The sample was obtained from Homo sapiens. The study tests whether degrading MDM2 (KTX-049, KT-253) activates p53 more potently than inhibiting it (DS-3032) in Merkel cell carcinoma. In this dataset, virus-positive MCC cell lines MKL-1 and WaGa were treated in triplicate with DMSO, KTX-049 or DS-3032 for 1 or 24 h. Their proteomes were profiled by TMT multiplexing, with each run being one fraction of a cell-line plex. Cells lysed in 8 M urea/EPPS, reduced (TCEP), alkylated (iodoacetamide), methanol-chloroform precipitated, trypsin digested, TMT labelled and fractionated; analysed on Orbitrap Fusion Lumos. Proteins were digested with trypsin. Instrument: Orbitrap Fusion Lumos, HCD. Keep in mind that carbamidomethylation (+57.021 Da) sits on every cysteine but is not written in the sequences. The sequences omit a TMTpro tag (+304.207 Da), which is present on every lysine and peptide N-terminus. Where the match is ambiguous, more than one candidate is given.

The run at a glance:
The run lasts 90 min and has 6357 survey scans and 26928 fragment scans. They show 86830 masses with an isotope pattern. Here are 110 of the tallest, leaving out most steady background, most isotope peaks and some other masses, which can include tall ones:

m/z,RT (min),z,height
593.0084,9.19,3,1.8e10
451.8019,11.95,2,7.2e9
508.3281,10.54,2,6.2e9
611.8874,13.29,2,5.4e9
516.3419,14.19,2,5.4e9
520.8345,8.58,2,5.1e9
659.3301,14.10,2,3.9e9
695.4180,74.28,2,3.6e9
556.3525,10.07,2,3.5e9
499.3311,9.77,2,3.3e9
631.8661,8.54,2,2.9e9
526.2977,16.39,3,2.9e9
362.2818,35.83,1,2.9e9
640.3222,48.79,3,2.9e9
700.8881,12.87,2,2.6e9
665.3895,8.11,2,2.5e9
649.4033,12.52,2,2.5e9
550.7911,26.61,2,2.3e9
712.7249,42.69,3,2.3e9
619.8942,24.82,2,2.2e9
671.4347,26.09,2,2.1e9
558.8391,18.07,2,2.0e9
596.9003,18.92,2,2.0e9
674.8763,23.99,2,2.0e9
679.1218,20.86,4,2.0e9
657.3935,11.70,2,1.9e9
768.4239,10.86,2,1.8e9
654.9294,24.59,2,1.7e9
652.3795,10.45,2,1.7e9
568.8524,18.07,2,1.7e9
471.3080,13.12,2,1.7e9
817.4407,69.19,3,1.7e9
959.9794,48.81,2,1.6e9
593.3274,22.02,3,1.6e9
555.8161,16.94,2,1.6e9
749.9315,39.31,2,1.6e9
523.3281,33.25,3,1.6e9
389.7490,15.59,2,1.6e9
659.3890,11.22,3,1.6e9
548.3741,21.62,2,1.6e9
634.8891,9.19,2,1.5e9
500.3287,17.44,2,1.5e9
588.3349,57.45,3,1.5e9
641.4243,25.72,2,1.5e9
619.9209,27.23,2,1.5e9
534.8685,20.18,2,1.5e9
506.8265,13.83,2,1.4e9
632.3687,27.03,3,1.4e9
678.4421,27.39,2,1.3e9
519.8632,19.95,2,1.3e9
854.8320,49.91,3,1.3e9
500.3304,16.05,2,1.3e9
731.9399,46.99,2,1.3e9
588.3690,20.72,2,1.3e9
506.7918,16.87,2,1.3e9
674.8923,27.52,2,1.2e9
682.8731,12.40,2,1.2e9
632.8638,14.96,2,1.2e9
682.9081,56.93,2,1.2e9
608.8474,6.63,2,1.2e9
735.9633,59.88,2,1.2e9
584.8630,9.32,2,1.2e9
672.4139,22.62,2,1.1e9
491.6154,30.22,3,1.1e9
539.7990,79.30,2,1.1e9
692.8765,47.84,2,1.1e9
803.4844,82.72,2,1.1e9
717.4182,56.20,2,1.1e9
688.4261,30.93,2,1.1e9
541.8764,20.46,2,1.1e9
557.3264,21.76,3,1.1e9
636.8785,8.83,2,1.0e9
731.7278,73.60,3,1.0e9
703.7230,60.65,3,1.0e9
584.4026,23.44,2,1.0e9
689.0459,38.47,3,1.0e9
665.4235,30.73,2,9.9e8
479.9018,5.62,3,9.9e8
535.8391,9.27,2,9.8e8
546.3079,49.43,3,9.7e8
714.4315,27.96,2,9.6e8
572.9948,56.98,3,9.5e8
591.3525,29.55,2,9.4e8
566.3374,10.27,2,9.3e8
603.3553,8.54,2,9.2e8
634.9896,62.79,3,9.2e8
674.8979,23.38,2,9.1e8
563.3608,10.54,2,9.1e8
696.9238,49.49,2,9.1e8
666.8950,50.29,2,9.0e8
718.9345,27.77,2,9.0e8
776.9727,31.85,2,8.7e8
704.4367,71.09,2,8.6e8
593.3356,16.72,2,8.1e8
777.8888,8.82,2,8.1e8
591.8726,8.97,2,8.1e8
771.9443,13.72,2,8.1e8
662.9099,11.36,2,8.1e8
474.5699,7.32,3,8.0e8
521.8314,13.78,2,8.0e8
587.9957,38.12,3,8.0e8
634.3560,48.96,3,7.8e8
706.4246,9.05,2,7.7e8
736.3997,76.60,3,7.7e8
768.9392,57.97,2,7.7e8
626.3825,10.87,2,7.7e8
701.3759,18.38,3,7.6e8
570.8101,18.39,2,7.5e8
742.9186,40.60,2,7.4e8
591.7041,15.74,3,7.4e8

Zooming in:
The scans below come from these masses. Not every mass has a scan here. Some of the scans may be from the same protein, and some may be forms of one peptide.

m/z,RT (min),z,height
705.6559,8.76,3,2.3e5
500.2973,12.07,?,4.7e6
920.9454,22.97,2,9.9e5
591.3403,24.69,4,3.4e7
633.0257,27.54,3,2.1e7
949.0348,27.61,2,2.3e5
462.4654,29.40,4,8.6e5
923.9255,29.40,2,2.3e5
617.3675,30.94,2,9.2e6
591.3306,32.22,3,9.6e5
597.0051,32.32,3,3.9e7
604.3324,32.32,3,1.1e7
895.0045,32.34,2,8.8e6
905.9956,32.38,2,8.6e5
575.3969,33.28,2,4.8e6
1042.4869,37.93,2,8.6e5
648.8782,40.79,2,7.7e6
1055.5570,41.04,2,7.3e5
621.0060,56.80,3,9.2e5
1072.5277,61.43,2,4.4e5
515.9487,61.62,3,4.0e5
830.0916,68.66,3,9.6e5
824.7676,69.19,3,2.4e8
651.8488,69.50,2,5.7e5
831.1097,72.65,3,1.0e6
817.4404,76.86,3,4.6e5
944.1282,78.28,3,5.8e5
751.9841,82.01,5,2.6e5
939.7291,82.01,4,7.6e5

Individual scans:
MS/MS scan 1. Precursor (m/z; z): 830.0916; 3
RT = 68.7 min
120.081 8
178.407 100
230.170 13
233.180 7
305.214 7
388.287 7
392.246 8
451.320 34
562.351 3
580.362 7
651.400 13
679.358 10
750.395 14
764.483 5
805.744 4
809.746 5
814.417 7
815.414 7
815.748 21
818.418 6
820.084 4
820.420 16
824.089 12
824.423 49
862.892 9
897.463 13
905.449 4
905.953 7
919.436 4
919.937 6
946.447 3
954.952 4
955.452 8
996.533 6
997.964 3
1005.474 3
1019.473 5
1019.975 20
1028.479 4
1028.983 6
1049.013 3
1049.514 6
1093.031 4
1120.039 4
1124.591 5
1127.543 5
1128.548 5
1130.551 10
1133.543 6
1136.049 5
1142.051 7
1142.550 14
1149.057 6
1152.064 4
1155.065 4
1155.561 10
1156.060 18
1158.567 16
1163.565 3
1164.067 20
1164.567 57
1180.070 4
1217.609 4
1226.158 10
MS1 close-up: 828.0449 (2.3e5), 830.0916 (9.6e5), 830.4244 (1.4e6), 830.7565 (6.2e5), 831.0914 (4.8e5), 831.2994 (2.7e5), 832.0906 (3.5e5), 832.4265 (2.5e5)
Ion assignments:
ion	m/z
y1	451.320
y2	580.362
y3	651.400
y4	764.483
y8	1217.609
y16(2+)	1049.013
b1	392.246
b4	679.358
b5	750.395
b6	897.463
b7	996.533
b8	1124.591
y2-H2O	562.351
precursor-H2O(3+)	824.089
precursor-NH3(3+)	824.423
immonium F	120.081
intact tag	305.214
y16(2+) M+1	1049.514
Best match: STGEAFVQFASQEIAEK plus a potassium ion in place of a proton (+37.956 Da), site not determined, 90%
Source protein: Heterogeneous nuclear ribonucleoprotein H (HNRNPH1, P31943) (or a close relative)

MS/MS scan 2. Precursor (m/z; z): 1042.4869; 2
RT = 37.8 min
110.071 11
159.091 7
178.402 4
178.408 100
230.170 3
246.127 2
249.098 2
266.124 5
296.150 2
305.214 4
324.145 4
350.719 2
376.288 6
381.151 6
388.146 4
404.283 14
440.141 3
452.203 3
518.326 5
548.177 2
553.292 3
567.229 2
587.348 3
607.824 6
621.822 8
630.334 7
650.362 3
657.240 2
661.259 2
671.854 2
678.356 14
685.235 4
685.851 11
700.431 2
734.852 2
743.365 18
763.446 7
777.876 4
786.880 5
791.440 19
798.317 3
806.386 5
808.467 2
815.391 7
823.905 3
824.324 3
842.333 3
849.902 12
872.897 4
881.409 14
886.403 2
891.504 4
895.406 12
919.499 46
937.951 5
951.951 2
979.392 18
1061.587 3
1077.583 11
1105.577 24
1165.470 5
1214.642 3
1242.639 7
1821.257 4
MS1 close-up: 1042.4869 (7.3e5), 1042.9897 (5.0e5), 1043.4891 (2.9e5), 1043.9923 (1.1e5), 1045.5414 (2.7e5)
Ion assignments: no ion series assigned
Best match: none found

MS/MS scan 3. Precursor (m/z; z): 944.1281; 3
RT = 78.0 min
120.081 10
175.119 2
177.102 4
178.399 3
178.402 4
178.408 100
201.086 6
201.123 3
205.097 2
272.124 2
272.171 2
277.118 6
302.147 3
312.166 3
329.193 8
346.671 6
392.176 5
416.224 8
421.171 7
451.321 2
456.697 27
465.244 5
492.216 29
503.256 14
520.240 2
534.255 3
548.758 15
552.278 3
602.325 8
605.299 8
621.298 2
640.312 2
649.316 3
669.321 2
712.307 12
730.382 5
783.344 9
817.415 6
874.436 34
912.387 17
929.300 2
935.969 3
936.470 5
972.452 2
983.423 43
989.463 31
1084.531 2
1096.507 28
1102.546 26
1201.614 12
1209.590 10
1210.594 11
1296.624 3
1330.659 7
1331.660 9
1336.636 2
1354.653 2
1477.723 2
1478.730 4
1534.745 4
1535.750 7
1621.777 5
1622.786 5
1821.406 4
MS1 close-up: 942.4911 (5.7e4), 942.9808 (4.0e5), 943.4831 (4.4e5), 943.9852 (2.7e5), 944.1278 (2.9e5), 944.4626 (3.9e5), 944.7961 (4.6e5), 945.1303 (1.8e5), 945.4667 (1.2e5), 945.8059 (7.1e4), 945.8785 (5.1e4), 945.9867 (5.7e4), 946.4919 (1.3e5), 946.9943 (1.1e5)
Ion assignments:
ion	m/z
y1	175.119
y2	272.171
y3	329.193
y4	416.224
y5	503.256
y6	602.325
y7	730.382
y8	817.415
y9	874.436
y10	989.463
y11	1102.546
y12	1201.614
y13	1330.659
y14	1477.723
y15	1534.745
y16	1621.777
b1	465.244
b2	552.278
b3	712.307
b4	783.344
b5	912.387
b6	983.423
b7	1096.507
b8	1209.590
b9	1296.624
y3-NH3	312.166
y11-H2O	1084.531
GF-CO internal	177.102
AE internal	201.086
LS internal	201.123
GF internal	205.097
AEA internal	272.124
FE internal	277.118
SGFE internal	421.171
immonium F	120.081
b8 M+1	1210.594
y13 M+1	1331.660
y14 M+1	1478.730
y15 M+1	1535.750
y16 M+1	1622.786
Best match: CSCAEALLSGFEVIDGSQVSSGPR, 99%
Source protein: Adenylate cyclase type 9 (ADCY9, O60503)

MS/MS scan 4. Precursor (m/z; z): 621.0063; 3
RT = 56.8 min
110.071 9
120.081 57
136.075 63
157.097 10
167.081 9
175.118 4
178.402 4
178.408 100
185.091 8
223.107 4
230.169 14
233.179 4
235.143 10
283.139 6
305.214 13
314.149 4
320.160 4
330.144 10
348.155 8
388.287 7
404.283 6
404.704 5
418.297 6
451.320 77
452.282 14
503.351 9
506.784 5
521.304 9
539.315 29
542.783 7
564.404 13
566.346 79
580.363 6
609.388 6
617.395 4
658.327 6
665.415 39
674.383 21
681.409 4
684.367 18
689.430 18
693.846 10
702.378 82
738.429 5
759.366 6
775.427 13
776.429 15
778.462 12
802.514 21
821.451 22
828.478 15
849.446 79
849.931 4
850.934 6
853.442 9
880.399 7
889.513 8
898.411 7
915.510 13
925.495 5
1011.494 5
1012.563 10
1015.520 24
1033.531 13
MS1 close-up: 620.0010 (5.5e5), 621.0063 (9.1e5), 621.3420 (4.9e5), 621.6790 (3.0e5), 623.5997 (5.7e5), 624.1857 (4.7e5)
Ion assignments:
ion	m/z
y1	451.320
y2	566.346
y3	665.415
y4	828.478
y5	915.510
y6	1012.563
y6(2+)	506.784
b1	452.282
b2	539.315
b3	702.378
b4	849.446
b6	1033.531
b2-H2O	521.304
b3-H2O	684.367
b6-H2O	1015.520
a3	674.383
a4	821.451
PS-CO internal	157.097
PS-H2O internal	167.081
PS internal	185.091
PSY-H2O internal	330.144
PSY internal	348.155
immonium F	120.081
immonium Y	136.075
intact tag	305.214
Best match: FSYFPSYVDK, 99%
Source protein: Thiosulfate sulfurtransferase/rhodanese-like domain-containing protein 2 (TSTD2, Q5T7W7)

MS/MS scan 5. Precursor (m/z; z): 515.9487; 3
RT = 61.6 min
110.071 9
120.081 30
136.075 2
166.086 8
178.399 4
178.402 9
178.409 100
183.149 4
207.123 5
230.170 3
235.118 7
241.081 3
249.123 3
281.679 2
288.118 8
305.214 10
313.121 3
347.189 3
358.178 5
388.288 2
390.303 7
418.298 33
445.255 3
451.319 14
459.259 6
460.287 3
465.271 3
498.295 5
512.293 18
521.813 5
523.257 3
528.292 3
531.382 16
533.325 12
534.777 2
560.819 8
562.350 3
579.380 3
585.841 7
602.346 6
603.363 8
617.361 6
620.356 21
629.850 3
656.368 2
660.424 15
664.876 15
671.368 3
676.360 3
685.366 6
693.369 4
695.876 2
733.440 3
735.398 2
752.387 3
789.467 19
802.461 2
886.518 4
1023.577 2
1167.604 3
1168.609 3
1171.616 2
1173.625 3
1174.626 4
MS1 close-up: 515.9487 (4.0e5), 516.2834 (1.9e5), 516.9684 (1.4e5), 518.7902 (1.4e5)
Ion assignments:
ion	m/z
y1	166.086
y2	313.121
y4	523.257
b1	418.298
b2	531.382
b3	660.424
b4	789.467
b5	886.518
b6	1023.577
b6(2+)	512.293
b7(2+)	560.819
b8(2+)	617.361
y2-CH4SO	249.123
y4-CH4SO	459.259
y6-CH4SO	693.369
a1	390.303
PLM(ox) internal	358.178
PHPL internal	445.255
immonium H	110.071
immonium F	120.081
intact tag	305.214
Best match: ILEEPHPLM(ox)F, 99%
Source protein: Regulator of G-protein signaling 10 (RGS10, O43665)

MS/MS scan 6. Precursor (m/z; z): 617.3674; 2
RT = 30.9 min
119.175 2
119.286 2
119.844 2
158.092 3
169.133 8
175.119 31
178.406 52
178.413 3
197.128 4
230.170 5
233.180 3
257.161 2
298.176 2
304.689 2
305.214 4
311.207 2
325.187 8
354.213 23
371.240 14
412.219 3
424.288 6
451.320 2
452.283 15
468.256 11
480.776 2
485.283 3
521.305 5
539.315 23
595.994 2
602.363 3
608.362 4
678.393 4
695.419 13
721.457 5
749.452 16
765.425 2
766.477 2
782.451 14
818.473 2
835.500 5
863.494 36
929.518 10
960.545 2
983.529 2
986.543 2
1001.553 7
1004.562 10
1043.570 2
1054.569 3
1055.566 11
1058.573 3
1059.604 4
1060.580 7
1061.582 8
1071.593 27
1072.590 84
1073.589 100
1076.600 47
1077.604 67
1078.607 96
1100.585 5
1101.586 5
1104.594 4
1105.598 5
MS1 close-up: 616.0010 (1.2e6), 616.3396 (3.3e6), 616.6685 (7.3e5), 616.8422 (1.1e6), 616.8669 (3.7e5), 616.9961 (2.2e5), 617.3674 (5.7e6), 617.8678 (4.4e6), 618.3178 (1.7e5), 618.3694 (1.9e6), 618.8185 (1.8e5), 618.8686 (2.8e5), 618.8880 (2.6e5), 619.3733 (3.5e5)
Ion assignments:
ion	m/z
y1	175.119
y3	371.240
y4	485.283
y6	695.419
y7	782.451
b1	452.283
b2	539.315
b4	749.452
b5	863.494
b6	960.545
y1-NH3	158.092
y2-NH3	257.161
y3-NH3	354.213
y4-NH3	468.256
y6-NH3	678.393
y7-NH3	765.425
b2-H2O	521.305
a1	424.288
a4	721.457
a5	835.500
precursor-H2O(2+)	608.362
SPL internal	298.176
PLN internal	325.187
SPLN internal	412.219
intact tag	305.214
Best match: FSPLNPVR, 99%
Source protein: Heterogeneous nuclear ribonucleoprotein H (HNRNPH1, P31943) (or a close relative)

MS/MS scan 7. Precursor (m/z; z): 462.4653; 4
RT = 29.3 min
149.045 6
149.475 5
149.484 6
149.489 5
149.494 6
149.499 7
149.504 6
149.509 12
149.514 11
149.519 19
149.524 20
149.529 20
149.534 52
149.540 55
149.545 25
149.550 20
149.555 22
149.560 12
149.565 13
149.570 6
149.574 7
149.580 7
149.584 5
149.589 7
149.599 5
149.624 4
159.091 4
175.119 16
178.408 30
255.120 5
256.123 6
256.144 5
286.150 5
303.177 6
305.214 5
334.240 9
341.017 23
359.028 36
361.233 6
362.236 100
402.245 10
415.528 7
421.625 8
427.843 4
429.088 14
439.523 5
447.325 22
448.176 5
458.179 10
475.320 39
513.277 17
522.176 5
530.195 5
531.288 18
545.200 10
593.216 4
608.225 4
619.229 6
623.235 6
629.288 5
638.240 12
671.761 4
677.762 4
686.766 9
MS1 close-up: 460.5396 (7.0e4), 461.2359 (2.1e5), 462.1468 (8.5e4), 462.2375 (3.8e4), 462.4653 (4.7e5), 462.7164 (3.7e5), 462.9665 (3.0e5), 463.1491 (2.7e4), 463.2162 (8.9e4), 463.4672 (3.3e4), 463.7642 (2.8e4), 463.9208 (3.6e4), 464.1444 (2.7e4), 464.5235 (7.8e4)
Ion assignments:
ion	m/z
y1	175.119
y2	303.177
y3	402.245
y4	531.288
y9(2+)	545.200
y10(2+)	638.240
y11(2+)	686.766
b1	362.236
b2	475.320
y2-NH3	286.150
y4-H2O	513.277
y11-H2O(2+)	677.762
a1	334.240
a2	447.325
immonium W	159.091
intact tag	305.214
Best match: GLPWSCSADEVQR with a calcium ion in place of two protons (+37.947 Da); the site is not settled, 90%
Source protein: Heterogeneous nuclear ribonucleoprotein H (HNRNPH1, P31943)

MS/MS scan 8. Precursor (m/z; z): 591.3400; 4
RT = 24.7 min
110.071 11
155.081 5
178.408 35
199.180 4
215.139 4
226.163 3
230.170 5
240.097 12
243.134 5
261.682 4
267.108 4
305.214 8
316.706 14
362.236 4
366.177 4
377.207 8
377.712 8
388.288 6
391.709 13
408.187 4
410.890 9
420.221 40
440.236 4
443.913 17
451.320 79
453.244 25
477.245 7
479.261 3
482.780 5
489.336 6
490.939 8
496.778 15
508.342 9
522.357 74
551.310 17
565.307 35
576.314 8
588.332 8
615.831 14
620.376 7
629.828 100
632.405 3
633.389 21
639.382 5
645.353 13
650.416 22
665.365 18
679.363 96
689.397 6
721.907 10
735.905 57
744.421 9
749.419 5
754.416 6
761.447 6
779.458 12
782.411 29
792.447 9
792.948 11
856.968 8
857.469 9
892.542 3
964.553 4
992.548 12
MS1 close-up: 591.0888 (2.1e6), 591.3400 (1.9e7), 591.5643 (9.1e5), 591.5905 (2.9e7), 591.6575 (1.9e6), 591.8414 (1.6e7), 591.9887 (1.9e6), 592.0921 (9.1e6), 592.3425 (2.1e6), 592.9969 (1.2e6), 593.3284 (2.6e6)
Ion assignments:
ion	m/z
y1	451.320
y1(2+)	226.163
y2	522.357
y2(2+)	261.682
y3	650.416
y4	779.458
y5	892.542
b1	362.236
b3	588.332
b4	645.353
b5	782.411
b5(2+)	391.709
b6(2+)	440.236
b7	992.548
b7(2+)	496.778
b8(2+)	565.307
b8(3+)	377.207
b9(2+)	629.828
b9(3+)	420.221
b10(2+)	679.363
b10(3+)	453.244
b11(2+)	735.905
b11(3+)	490.939
b12(2+)	792.447
b13(2+)	856.968
y3-H2O	632.405
y3-NH3	633.389
y4-H2O	761.447
a5	754.416
a7	964.553
LE-CO internal	215.139
LE internal	243.134
HE internal	267.108
HEV internal	366.177
PLHE internal	477.245
LHEV internal	479.261
PLHEV internal	576.314
PLHEVL internal	689.397
immonium H	110.071
intact tag	305.214
b12(2+) M+1	792.948
b13(2+) M+1	857.469
Best match: GPEGHPLHEVLLEQAK, 99%
Source protein: Complex I intermediate-associated protein 30, mitochondrial (NDUFAF1, Q9Y375)

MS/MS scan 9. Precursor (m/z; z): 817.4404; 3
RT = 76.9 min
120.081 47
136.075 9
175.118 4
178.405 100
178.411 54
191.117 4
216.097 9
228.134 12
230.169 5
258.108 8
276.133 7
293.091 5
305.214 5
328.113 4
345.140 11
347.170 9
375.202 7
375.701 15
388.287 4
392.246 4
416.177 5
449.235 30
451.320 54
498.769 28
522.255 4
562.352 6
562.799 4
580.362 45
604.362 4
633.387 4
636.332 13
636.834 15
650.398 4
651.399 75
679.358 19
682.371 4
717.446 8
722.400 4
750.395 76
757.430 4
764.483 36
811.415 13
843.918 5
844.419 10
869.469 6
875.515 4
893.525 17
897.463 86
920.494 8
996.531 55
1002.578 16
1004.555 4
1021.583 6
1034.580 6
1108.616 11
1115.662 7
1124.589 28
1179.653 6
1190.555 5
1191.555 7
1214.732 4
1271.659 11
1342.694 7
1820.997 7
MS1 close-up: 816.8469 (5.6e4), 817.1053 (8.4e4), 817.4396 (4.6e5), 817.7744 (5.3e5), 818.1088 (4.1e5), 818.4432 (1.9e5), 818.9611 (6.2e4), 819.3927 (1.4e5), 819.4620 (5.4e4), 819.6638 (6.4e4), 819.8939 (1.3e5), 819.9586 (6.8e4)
Compared with scan 1, this peptide measures about 37.95 Da lighter. The peaks in common include that scan's b5, b6, b7, b8, y1, y2, y3 and y4. Shifted by that mass: that scan's y8 to 1179.653.
Ion assignments:
ion	m/z
y1	451.320
y2	580.362
y3	651.399
y4	764.483
y5	893.525
y6	1021.583
y7	1108.616
y8	1179.653
b1	392.246
b4	679.358
b5	750.395
b6	897.463
b7	996.531
b8	1124.589
b9	1271.659
b10	1342.694
y2-H2O	562.352
y3-H2O	633.387
y5-H2O	875.515
y6-NH3	1004.555
a5	722.400
a6	869.469
SQ internal	216.097
VQ internal	228.134
QE internal	258.108
QF internal	276.133
SQE internal	345.140
QFA internal	347.170
FVQ internal	375.202
ASQE internal	416.177
immonium F	120.081
intact tag	305.214
Best match: STGEAFVQFASQEIAEK, 99%
Source protein: Heterogeneous nuclear ribonucleoprotein H (HNRNPH1, P31943) (or a close relative)

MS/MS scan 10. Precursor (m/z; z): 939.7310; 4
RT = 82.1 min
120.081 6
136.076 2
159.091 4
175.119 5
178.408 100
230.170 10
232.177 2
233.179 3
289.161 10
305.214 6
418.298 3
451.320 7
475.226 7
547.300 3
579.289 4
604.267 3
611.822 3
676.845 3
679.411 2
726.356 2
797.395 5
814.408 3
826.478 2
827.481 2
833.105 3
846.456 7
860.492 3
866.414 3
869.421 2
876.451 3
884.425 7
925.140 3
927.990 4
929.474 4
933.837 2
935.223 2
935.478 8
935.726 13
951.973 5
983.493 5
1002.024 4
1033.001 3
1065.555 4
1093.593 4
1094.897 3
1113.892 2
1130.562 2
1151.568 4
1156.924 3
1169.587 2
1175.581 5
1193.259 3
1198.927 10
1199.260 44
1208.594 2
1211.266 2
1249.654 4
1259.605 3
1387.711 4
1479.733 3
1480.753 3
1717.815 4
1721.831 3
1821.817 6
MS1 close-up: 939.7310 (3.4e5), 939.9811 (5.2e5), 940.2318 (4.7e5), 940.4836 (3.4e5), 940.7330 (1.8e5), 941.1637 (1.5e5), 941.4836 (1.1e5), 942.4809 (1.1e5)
Ion assignments:
ion	m/z
y1	175.119
y2	289.161
y4	475.226
y5	604.267
y7	1093.593
y7(2+)	547.300
y8(2+)	611.822
y10	1479.733
y14(2+)	1033.001
y15(3+)	833.105
y17(3+)	925.140
b2	579.289
b3	726.356
b4	797.395
b5	884.425
b6	983.493
b7	1130.562
b8	1259.605
b9(2+)	846.456
b10(2+)	927.990
b12(2+)	1065.555
y12-NH3(2+)	869.421
b5-H2O	866.414
precursor-H2O(4+)	935.223
precursor-NH3(4+)	935.478
immonium F	120.081
immonium Y	136.076
intact tag	305.214
precursor-NH3(4+) M+1	935.726
Best match: NCFASVFEKYFQFQEEGKEGENR, 99%
Source protein: Actin-related protein 2/3 complex subunit 2 (ARPC2, O15144)

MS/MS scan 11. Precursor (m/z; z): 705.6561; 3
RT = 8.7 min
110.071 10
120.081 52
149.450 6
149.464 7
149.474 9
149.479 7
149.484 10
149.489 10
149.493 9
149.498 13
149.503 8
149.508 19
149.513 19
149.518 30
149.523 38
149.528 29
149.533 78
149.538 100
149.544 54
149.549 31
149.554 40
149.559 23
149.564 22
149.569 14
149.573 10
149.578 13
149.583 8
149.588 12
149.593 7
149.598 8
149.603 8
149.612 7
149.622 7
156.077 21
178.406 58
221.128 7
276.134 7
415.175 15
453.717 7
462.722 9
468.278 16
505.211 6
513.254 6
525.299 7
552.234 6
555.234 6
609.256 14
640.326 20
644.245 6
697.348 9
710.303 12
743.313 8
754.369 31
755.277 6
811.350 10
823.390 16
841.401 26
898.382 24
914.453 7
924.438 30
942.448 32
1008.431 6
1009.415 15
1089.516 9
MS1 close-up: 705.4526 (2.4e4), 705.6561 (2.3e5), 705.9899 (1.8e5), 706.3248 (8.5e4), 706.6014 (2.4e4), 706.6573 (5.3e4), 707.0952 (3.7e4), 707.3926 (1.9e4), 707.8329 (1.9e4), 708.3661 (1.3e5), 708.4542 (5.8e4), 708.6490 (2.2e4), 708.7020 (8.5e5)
Ion assignments:
ion	m/z
y1	156.077
y3	415.175
y4	552.234
y5	609.256
y6	710.303
y7	811.350
y8	898.382
b1	468.278
b2	525.299
b3	640.326
b4	697.348
b5	754.369
b6	841.401
b7	942.448
b8	1089.516
y9-H2O	1008.431
y9-NH3	1009.415
y9-NH3(2+)	505.211
b6-H2O	823.390
b7-H2O	924.438
a7	914.453
immonium H	110.071
immonium F	120.081
Best match: YGDGGSTFQSTTGHCVH, 99%
Source protein: Heterogeneous nuclear ribonucleoprotein H (HNRNPH1, P31943)

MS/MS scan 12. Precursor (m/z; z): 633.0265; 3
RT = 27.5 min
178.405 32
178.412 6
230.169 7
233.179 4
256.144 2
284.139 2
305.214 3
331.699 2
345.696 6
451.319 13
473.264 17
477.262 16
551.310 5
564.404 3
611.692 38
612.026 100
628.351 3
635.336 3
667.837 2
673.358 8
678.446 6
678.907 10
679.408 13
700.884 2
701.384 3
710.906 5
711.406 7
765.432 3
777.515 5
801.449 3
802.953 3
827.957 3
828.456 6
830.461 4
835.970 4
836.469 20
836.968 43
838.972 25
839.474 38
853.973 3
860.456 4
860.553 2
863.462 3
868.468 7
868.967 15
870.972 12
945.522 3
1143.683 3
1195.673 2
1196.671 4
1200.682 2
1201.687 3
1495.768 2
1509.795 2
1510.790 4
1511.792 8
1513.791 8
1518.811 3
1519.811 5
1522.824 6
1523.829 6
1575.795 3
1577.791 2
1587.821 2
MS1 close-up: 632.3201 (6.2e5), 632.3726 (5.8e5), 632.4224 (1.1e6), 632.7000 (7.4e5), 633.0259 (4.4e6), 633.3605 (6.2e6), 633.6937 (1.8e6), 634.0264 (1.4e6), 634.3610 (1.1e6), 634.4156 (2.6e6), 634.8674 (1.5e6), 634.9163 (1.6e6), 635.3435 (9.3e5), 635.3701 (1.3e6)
Ion assignments:
ion	m/z
y1	451.319
y2	564.404
y3	678.446
y4	777.515
y9(2+)	710.906
b2	477.262
b4(2+)	345.696
y5-CH4SO	860.553
y7-CH4SO	1143.683
y9-CH4SO(2+)	678.907
y10-NH3	1518.811
b4-NH3	673.358
precursor-CH4SO(3+)	611.692
intact tag	305.214
y9-CH4SO(2+) M+1	679.408
y9(2+) M+1	711.406
y10-NH3 M+1	1519.811
Best match: GDGRPWM(ox)VNIK, 90%
Source protein: Complex I intermediate-associated protein 30, mitochondrial (NDUFAF1, Q9Y375)

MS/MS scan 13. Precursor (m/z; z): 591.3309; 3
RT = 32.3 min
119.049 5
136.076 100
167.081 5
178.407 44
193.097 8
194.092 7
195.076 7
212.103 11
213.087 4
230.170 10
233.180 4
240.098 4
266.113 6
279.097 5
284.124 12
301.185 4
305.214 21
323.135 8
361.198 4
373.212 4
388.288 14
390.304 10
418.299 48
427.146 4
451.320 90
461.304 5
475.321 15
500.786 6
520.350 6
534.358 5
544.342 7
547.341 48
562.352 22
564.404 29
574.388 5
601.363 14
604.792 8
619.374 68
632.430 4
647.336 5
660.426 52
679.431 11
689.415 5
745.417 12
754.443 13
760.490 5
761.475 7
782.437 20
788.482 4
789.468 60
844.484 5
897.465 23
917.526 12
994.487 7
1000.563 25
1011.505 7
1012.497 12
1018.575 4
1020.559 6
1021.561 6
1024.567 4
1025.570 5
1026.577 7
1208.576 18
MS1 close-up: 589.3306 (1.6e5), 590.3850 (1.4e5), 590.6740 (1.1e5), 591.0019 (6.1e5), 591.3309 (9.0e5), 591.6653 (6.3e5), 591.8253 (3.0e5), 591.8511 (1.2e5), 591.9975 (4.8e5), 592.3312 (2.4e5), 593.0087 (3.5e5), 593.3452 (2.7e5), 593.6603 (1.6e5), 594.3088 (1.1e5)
Ion assignments:
ion	m/z
y1	451.320
y2	564.404
y3	679.431
b1	418.299
b2	475.321
b3	562.352
b4	619.374
b5	782.437
b6	897.465
b7	994.487
b9	1208.576
y4-H2O	760.490
y4-NH3	761.475
b3-H2O	544.342
b4-H2O	601.363
a1	390.304
a3	534.358
a5	754.443
YD internal	279.097
DN(-nh3)VD internal	427.146
immonium Y	136.076
intact tag	305.214
Best match: IGSGYDN(-nh3)VDIK, 60%
Source protein: C-terminal-binding protein 2 (CTBP2, P56545), if the peptide is right

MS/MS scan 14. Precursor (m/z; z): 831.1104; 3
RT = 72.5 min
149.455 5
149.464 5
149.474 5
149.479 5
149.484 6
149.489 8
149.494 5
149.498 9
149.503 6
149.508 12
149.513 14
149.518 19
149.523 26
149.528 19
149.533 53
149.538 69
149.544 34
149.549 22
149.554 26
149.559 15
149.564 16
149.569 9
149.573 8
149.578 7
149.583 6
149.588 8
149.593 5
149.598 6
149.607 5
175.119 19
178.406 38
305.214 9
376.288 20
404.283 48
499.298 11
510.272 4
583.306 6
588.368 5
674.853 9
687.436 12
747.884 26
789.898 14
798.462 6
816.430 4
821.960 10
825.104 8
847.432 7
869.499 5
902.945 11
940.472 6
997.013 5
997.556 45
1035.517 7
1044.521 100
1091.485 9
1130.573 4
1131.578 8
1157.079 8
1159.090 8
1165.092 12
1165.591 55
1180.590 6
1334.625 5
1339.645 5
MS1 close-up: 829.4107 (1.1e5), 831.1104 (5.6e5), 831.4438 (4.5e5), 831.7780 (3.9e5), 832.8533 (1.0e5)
Ion assignments: no ion series assigned
Best match: unknown

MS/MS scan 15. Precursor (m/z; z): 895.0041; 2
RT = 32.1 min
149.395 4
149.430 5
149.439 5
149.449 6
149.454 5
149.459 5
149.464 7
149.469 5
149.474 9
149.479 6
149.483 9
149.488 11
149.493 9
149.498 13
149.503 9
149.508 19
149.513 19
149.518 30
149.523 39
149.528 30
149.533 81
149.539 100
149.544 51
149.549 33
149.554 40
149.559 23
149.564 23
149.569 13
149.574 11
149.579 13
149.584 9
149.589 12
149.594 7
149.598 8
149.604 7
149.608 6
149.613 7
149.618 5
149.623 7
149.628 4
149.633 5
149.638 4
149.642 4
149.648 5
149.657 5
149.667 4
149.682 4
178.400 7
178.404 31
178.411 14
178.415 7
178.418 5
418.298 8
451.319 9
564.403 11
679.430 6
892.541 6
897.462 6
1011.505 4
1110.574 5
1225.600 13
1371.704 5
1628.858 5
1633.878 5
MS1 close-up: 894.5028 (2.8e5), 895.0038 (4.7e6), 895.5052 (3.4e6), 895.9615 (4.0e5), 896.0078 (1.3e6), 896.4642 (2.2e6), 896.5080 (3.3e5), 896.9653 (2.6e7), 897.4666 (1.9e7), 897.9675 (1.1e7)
Ion assignments:
ion	m/z
y1	451.319
y2	564.403
y3	679.430
y5	892.541
y10	1371.704
b1	418.298
b6	897.462
b7	1011.505
b8	1110.574
b9	1225.600
Best match: IGSGYDNVDIK, 90%
Source protein: C-terminal-binding protein 2 (CTBP2, P56545)

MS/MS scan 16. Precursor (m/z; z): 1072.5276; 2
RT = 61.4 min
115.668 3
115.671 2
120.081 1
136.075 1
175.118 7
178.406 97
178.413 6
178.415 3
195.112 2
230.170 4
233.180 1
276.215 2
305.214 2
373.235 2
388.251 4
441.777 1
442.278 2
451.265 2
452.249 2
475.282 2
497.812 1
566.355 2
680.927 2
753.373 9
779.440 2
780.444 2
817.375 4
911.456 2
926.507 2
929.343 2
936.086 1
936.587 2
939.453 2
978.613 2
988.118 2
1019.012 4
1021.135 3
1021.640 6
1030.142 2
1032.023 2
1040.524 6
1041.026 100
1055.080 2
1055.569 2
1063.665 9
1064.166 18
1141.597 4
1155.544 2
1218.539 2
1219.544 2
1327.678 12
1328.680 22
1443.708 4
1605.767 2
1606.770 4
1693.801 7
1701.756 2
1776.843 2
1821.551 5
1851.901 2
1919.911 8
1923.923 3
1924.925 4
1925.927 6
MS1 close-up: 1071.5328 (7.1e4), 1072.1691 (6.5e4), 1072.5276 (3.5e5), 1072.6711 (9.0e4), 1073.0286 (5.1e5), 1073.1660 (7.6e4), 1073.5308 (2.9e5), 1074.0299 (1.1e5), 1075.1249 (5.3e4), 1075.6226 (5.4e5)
Ion assignments:
ion	m/z
y1	175.118
y3	451.265
y6	779.440
y7	926.507
y9	1141.597
y10	1327.678
y12	1605.767
b1	452.249
b4	817.375
b7	1218.539
b2-CH4SO	475.282
b4-CH4SO	753.373
b5-CH4SO	939.453
precursor-CH4SO(2+)	1040.524
immonium F	120.081
immonium Y	136.075
intact tag	305.214
b7 M+1	1219.544
Best match: M(ox)SYDWSQFNTLYLR, 90%
Source protein: Complex I intermediate-associated protein 30, mitochondrial (NDUFAF1, Q9Y375)

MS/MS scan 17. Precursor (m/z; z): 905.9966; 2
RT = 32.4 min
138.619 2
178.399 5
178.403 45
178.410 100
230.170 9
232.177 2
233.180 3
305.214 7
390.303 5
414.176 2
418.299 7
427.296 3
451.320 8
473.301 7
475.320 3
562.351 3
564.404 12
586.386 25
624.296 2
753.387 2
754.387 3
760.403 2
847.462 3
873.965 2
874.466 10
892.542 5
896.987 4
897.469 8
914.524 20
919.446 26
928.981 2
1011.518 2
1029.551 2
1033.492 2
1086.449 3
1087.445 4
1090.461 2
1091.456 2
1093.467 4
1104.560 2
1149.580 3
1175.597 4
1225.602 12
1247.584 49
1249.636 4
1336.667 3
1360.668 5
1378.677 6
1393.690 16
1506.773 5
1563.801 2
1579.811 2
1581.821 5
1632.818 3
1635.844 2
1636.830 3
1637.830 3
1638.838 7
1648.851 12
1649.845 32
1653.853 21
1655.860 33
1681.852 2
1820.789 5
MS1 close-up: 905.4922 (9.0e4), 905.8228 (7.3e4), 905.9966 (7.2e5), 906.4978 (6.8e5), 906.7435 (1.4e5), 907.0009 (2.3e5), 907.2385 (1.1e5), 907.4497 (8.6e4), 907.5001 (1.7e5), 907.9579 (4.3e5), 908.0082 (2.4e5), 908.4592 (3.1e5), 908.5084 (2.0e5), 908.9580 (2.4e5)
Against scan 15, this peptide measures about 21.98 Da heavier. Shared peaks include that scan's b1, y1, y2 and y5. Shifted by that mass: scan 15's b6 to 919.446, b7 to 1033.492, b9 to 1247.584, y10 to 1393.690.
Ion assignments:
ion	m/z
y1	451.320
y2	564.404
y5	892.542
y6	1029.551
y8	1249.636
y9	1336.667
y10	1393.690
b1	418.299
b2	475.320
b3	562.351
b6	919.446
b7	1033.492
b9	1247.584
b10	1360.668
y7-NH3	1175.597
a1	390.303
precursor-H2O(2+)	896.987
intact tag	305.214
Best match: IGSGYDNVDIK + a sodium ion in place of a proton (+21.982 Da) (site open), 90%
Source protein: C-terminal-binding protein 2 (CTBP2, P56545)

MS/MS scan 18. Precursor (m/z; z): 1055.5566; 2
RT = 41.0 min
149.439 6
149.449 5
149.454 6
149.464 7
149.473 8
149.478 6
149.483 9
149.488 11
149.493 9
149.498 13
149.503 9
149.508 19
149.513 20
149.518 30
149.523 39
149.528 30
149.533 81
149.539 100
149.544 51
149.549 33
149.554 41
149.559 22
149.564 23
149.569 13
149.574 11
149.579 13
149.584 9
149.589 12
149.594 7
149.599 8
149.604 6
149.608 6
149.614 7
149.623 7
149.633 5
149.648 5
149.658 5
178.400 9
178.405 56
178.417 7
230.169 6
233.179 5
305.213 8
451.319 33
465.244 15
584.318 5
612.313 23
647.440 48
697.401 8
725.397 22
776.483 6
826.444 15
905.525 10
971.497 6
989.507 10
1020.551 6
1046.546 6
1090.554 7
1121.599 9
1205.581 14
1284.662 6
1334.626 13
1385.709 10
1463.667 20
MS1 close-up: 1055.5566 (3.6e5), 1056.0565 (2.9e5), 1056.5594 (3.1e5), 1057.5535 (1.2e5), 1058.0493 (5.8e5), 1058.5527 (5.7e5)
Ion assignments: no ion series assigned
Best match: no reliable match

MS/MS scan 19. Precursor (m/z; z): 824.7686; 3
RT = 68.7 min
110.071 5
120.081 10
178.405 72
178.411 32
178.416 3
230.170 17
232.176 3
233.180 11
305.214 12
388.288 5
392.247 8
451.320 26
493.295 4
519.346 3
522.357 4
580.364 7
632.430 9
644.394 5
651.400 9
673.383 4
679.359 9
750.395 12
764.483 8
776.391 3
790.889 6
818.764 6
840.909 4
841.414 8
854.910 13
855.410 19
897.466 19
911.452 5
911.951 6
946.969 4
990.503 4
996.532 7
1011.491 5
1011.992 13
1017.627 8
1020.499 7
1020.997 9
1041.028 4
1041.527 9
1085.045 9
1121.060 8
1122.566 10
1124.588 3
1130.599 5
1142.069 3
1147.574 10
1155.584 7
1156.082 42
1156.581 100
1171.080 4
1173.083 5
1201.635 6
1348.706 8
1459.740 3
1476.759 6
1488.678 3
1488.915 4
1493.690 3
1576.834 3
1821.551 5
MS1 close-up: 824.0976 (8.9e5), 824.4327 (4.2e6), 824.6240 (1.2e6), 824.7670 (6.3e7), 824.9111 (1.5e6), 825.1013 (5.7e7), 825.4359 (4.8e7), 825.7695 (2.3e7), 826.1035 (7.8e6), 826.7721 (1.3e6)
Compared with scan 9, the neutral mass is about 21.98 Da heavier. The peaks in common include that scan's b5, b6, b7, b8, y1, y2, y3 and y4. Shifted by that mass: that scan's y7 to 1130.599, y8 to 1201.635.
Ion assignments:
ion	m/z
y1	451.320
y2	580.364
y3	651.400
y4	764.483
y7	1130.599
y8	1201.635
y9	1348.706
y10	1476.759
y15(2+)	990.503
y16(2+)	1041.028
b1	392.247
b2	493.295
b4	679.359
b5	750.395
b6	897.466
b7	996.532
b8	1124.588
y10-NH3	1459.740
precursor-H2O(3+)	818.764
immonium F	120.081
intact tag	305.214
y16(2+) M+1	1041.527
Best match: STGEAFVQFASQEIAEK with a sodium ion in place of a proton (+21.982 Da); the site is not settled, 90%
Source protein: Heterogeneous nuclear ribonucleoprotein H (HNRNPH1, P31943) (or a close relative)

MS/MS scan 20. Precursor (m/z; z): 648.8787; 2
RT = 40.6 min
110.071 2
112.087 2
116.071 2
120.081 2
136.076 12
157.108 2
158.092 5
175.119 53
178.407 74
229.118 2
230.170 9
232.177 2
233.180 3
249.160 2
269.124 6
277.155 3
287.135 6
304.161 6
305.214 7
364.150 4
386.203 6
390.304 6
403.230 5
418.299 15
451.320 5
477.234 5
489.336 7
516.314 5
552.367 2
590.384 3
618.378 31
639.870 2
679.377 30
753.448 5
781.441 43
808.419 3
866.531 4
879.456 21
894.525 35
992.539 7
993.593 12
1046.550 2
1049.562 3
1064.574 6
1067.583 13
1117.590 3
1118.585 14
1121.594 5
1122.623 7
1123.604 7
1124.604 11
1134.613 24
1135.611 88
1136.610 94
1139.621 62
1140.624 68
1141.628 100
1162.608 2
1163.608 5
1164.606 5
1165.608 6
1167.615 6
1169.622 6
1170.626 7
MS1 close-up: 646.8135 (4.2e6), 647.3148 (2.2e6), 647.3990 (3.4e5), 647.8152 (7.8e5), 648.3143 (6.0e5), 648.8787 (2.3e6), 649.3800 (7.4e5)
Ion assignments:
ion	m/z
y1	175.119
y2	304.161
y3	403.230
y4	516.314
y5	679.377
y6	808.419
y7	879.456
b1	418.299
b2	489.336
b3	618.378
b4	781.441
b5	894.525
b6	993.593
y1-H2O	157.108
y1-NH3	158.092
y2-NH3	287.135
y3-NH3	386.203
a1	390.304
a3	590.384
a4	753.448
a5	866.531
precursor-H2O(2+)	639.870
AEY internal	364.150
AEYL internal	477.234
immonium R-NH3	112.087
immonium Y	136.076
intact tag	305.214
Best match: LAEYLVER, 99%
Source protein: Neuron navigator 1 (NAV1, Q8NEY1)

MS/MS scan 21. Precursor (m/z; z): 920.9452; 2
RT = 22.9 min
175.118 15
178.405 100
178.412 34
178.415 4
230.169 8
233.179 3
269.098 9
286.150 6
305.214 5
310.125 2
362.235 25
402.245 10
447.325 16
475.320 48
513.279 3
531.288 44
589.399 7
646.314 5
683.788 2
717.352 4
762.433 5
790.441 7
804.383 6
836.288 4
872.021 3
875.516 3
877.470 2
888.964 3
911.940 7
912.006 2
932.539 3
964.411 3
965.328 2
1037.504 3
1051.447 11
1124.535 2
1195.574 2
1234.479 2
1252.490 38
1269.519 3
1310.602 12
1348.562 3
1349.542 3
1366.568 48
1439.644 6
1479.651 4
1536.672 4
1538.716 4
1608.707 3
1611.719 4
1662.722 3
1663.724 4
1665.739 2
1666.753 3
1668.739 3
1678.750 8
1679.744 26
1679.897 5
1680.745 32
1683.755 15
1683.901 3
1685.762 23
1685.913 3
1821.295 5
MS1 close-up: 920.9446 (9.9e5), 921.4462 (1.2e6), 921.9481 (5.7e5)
Compared with scan 7, this peptide measures about 5.96 Da lighter. Recurring here: that scan's b1, b2, y1, y3 and y4. Shifted by that mass, divided by the ion's charge: that scan's y11(2+) to 683.788.
Ion assignments:
ion	m/z
y1	175.118
y3	402.245
y4	531.288
y5	646.314
y6	717.352
y7	804.383
y8	964.411
y9	1051.447
y10	1269.519
y11	1366.568
y11(2+)	683.788
y12	1479.651
b1	362.235
b2	475.320
b4	790.441
b5	877.470
b6	1037.504
b7	1124.535
b8	1195.574
b9	1310.602
b10	1439.644
b11	1538.716
y2-NH3	286.150
y4-H2O	513.279
y10-NH3	1252.490
y11-H2O	1348.562
y11-NH3	1349.542
a2	447.325
precursor-H2O(2+)	911.940
intact tag	305.214
Best match: GLPW(diox)SCSADEVQR, 90%
Source protein: Heterogeneous nuclear ribonucleoprotein H (HNRNPH1, P31943)

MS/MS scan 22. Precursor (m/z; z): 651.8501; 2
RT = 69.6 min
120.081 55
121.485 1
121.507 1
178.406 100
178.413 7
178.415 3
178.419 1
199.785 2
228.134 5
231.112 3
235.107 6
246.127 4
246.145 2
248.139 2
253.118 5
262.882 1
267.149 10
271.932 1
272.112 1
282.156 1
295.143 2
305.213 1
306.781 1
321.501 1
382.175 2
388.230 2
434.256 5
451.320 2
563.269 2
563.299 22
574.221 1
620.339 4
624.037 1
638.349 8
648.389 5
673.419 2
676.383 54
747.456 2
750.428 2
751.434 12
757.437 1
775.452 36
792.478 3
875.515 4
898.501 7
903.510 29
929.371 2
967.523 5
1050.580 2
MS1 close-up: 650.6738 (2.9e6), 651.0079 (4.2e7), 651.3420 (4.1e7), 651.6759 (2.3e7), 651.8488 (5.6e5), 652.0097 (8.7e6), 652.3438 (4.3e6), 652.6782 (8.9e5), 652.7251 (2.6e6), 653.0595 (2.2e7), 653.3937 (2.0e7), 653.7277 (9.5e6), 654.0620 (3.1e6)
Ion assignments:
ion	m/z
y2	253.118
b1	434.256
b2	563.299
b3	676.383
b4	775.452
b5	903.510
b6	1050.580
y2-H2O	235.107
y3-H2O	382.175
b4-H2O	757.437
a3	648.389
a4	747.456
a5	875.515
VQ internal	228.134
FF-CO internal	267.149
FF internal	295.143
immonium F	120.081
intact tag	305.213
Best match: EEIVQFFS, 99%
Source protein: Heterogeneous nuclear ribonucleoprotein H (HNRNPH1, P31943) (or a close relative)

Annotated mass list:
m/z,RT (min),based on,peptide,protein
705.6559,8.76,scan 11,YGDGGSTFQSTTGHCVH,HNRNPH1
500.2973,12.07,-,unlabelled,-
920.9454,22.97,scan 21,GLPW(diox)SCSADEVQR,HNRNPH1
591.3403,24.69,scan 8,GPEGHPLHEVLLEQAK,NDUFAF1
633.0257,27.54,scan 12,GDGRPWM(ox)VNIK,NDUFAF1
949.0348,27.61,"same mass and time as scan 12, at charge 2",GDGRPWM(ox)VNIK,NDUFAF1
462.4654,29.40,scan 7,"GLPWSCSADEVQR plus a calcium ion in place of two protons (+37.947 Da), site not determined",HNRNPH1
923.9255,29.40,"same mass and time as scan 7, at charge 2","GLPWSCSADEVQR plus a calcium ion in place of two protons (+37.947 Da), site not determined",HNRNPH1
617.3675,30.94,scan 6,FSPLNPVR,HNRNPH1 (or a close relative)
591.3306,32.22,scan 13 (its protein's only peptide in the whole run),IGSGYDN(-nh3)VDIK (uncertain),"CTBP2, if the peptide is right (rests on one peptide)"
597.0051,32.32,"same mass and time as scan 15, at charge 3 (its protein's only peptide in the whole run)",IGSGYDNVDIK,CTBP2 (rests on one peptide)
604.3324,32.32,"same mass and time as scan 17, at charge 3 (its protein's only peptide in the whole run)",IGSGYDNVDIK with a sodium ion in place of a proton (+21.982 Da) (unlocalised),CTBP2 (rests on one peptide)
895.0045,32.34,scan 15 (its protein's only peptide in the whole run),IGSGYDNVDIK,CTBP2 (rests on one peptide)
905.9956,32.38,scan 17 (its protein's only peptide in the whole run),"IGSGYDNVDIK and a sodium ion in place of a proton (+21.982 Da), position not fixed by the fragments",CTBP2 (rests on one peptide)
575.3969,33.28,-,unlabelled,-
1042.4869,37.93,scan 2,unlabelled,-
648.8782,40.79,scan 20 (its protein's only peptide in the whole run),LAEYLVER,NAV1 (rests on one peptide)
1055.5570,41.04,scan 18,unlabelled,-
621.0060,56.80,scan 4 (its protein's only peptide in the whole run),FSYFPSYVDK,TSTD2 (rests on one peptide)
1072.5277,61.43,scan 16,M(ox)SYDWSQFNTLYLR,NDUFAF1
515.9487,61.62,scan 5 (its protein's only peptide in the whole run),ILEEPHPLM(ox)F,RGS10 (rests on one peptide)
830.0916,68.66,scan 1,"STGEAFVQFASQEIAEK plus a potassium ion in place of a proton (+37.956 Da), site not determined",HNRNPH1 (or a close relative)
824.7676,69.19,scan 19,STGEAFVQFASQEIAEK with a sodium ion in place of a proton (+21.982 Da); the site is not settled,HNRNPH1 (or a close relative)
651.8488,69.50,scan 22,EEIVQFFS,HNRNPH1 (or a close relative)
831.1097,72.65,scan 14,unlabelled,-
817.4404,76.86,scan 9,STGEAFVQFASQEIAEK,HNRNPH1 (or a close relative)
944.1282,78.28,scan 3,CSCAEALLSGFEVIDGSQVSSGPR,ADCY9
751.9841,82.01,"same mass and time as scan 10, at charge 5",NCFASVFEKYFQFQEEGKEGENR,ARPC2
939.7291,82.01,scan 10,NCFASVFEKYFQFQEEGKEGENR,ARPC2

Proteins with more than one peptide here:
- Scans 1, 6, 7, 9, 11, 19, 21 and 22: 5 peptides of Heterogeneous nuclear ribonucleoprotein H (HNRNPH1, P31943). These scans cover residues 17-29, 125-132, 151-167, 276-292 and 309-316 of its 449 residues. 3 of the peptides could also come from a close relative.
- Scans 8, 12 and 16: 3 peptides of Complex I intermediate-associated protein 30, mitochondrial (NDUFAF1, Q9Y375). These scans cover residues 107-122, 198-211 and 214-224 of its 327 residues.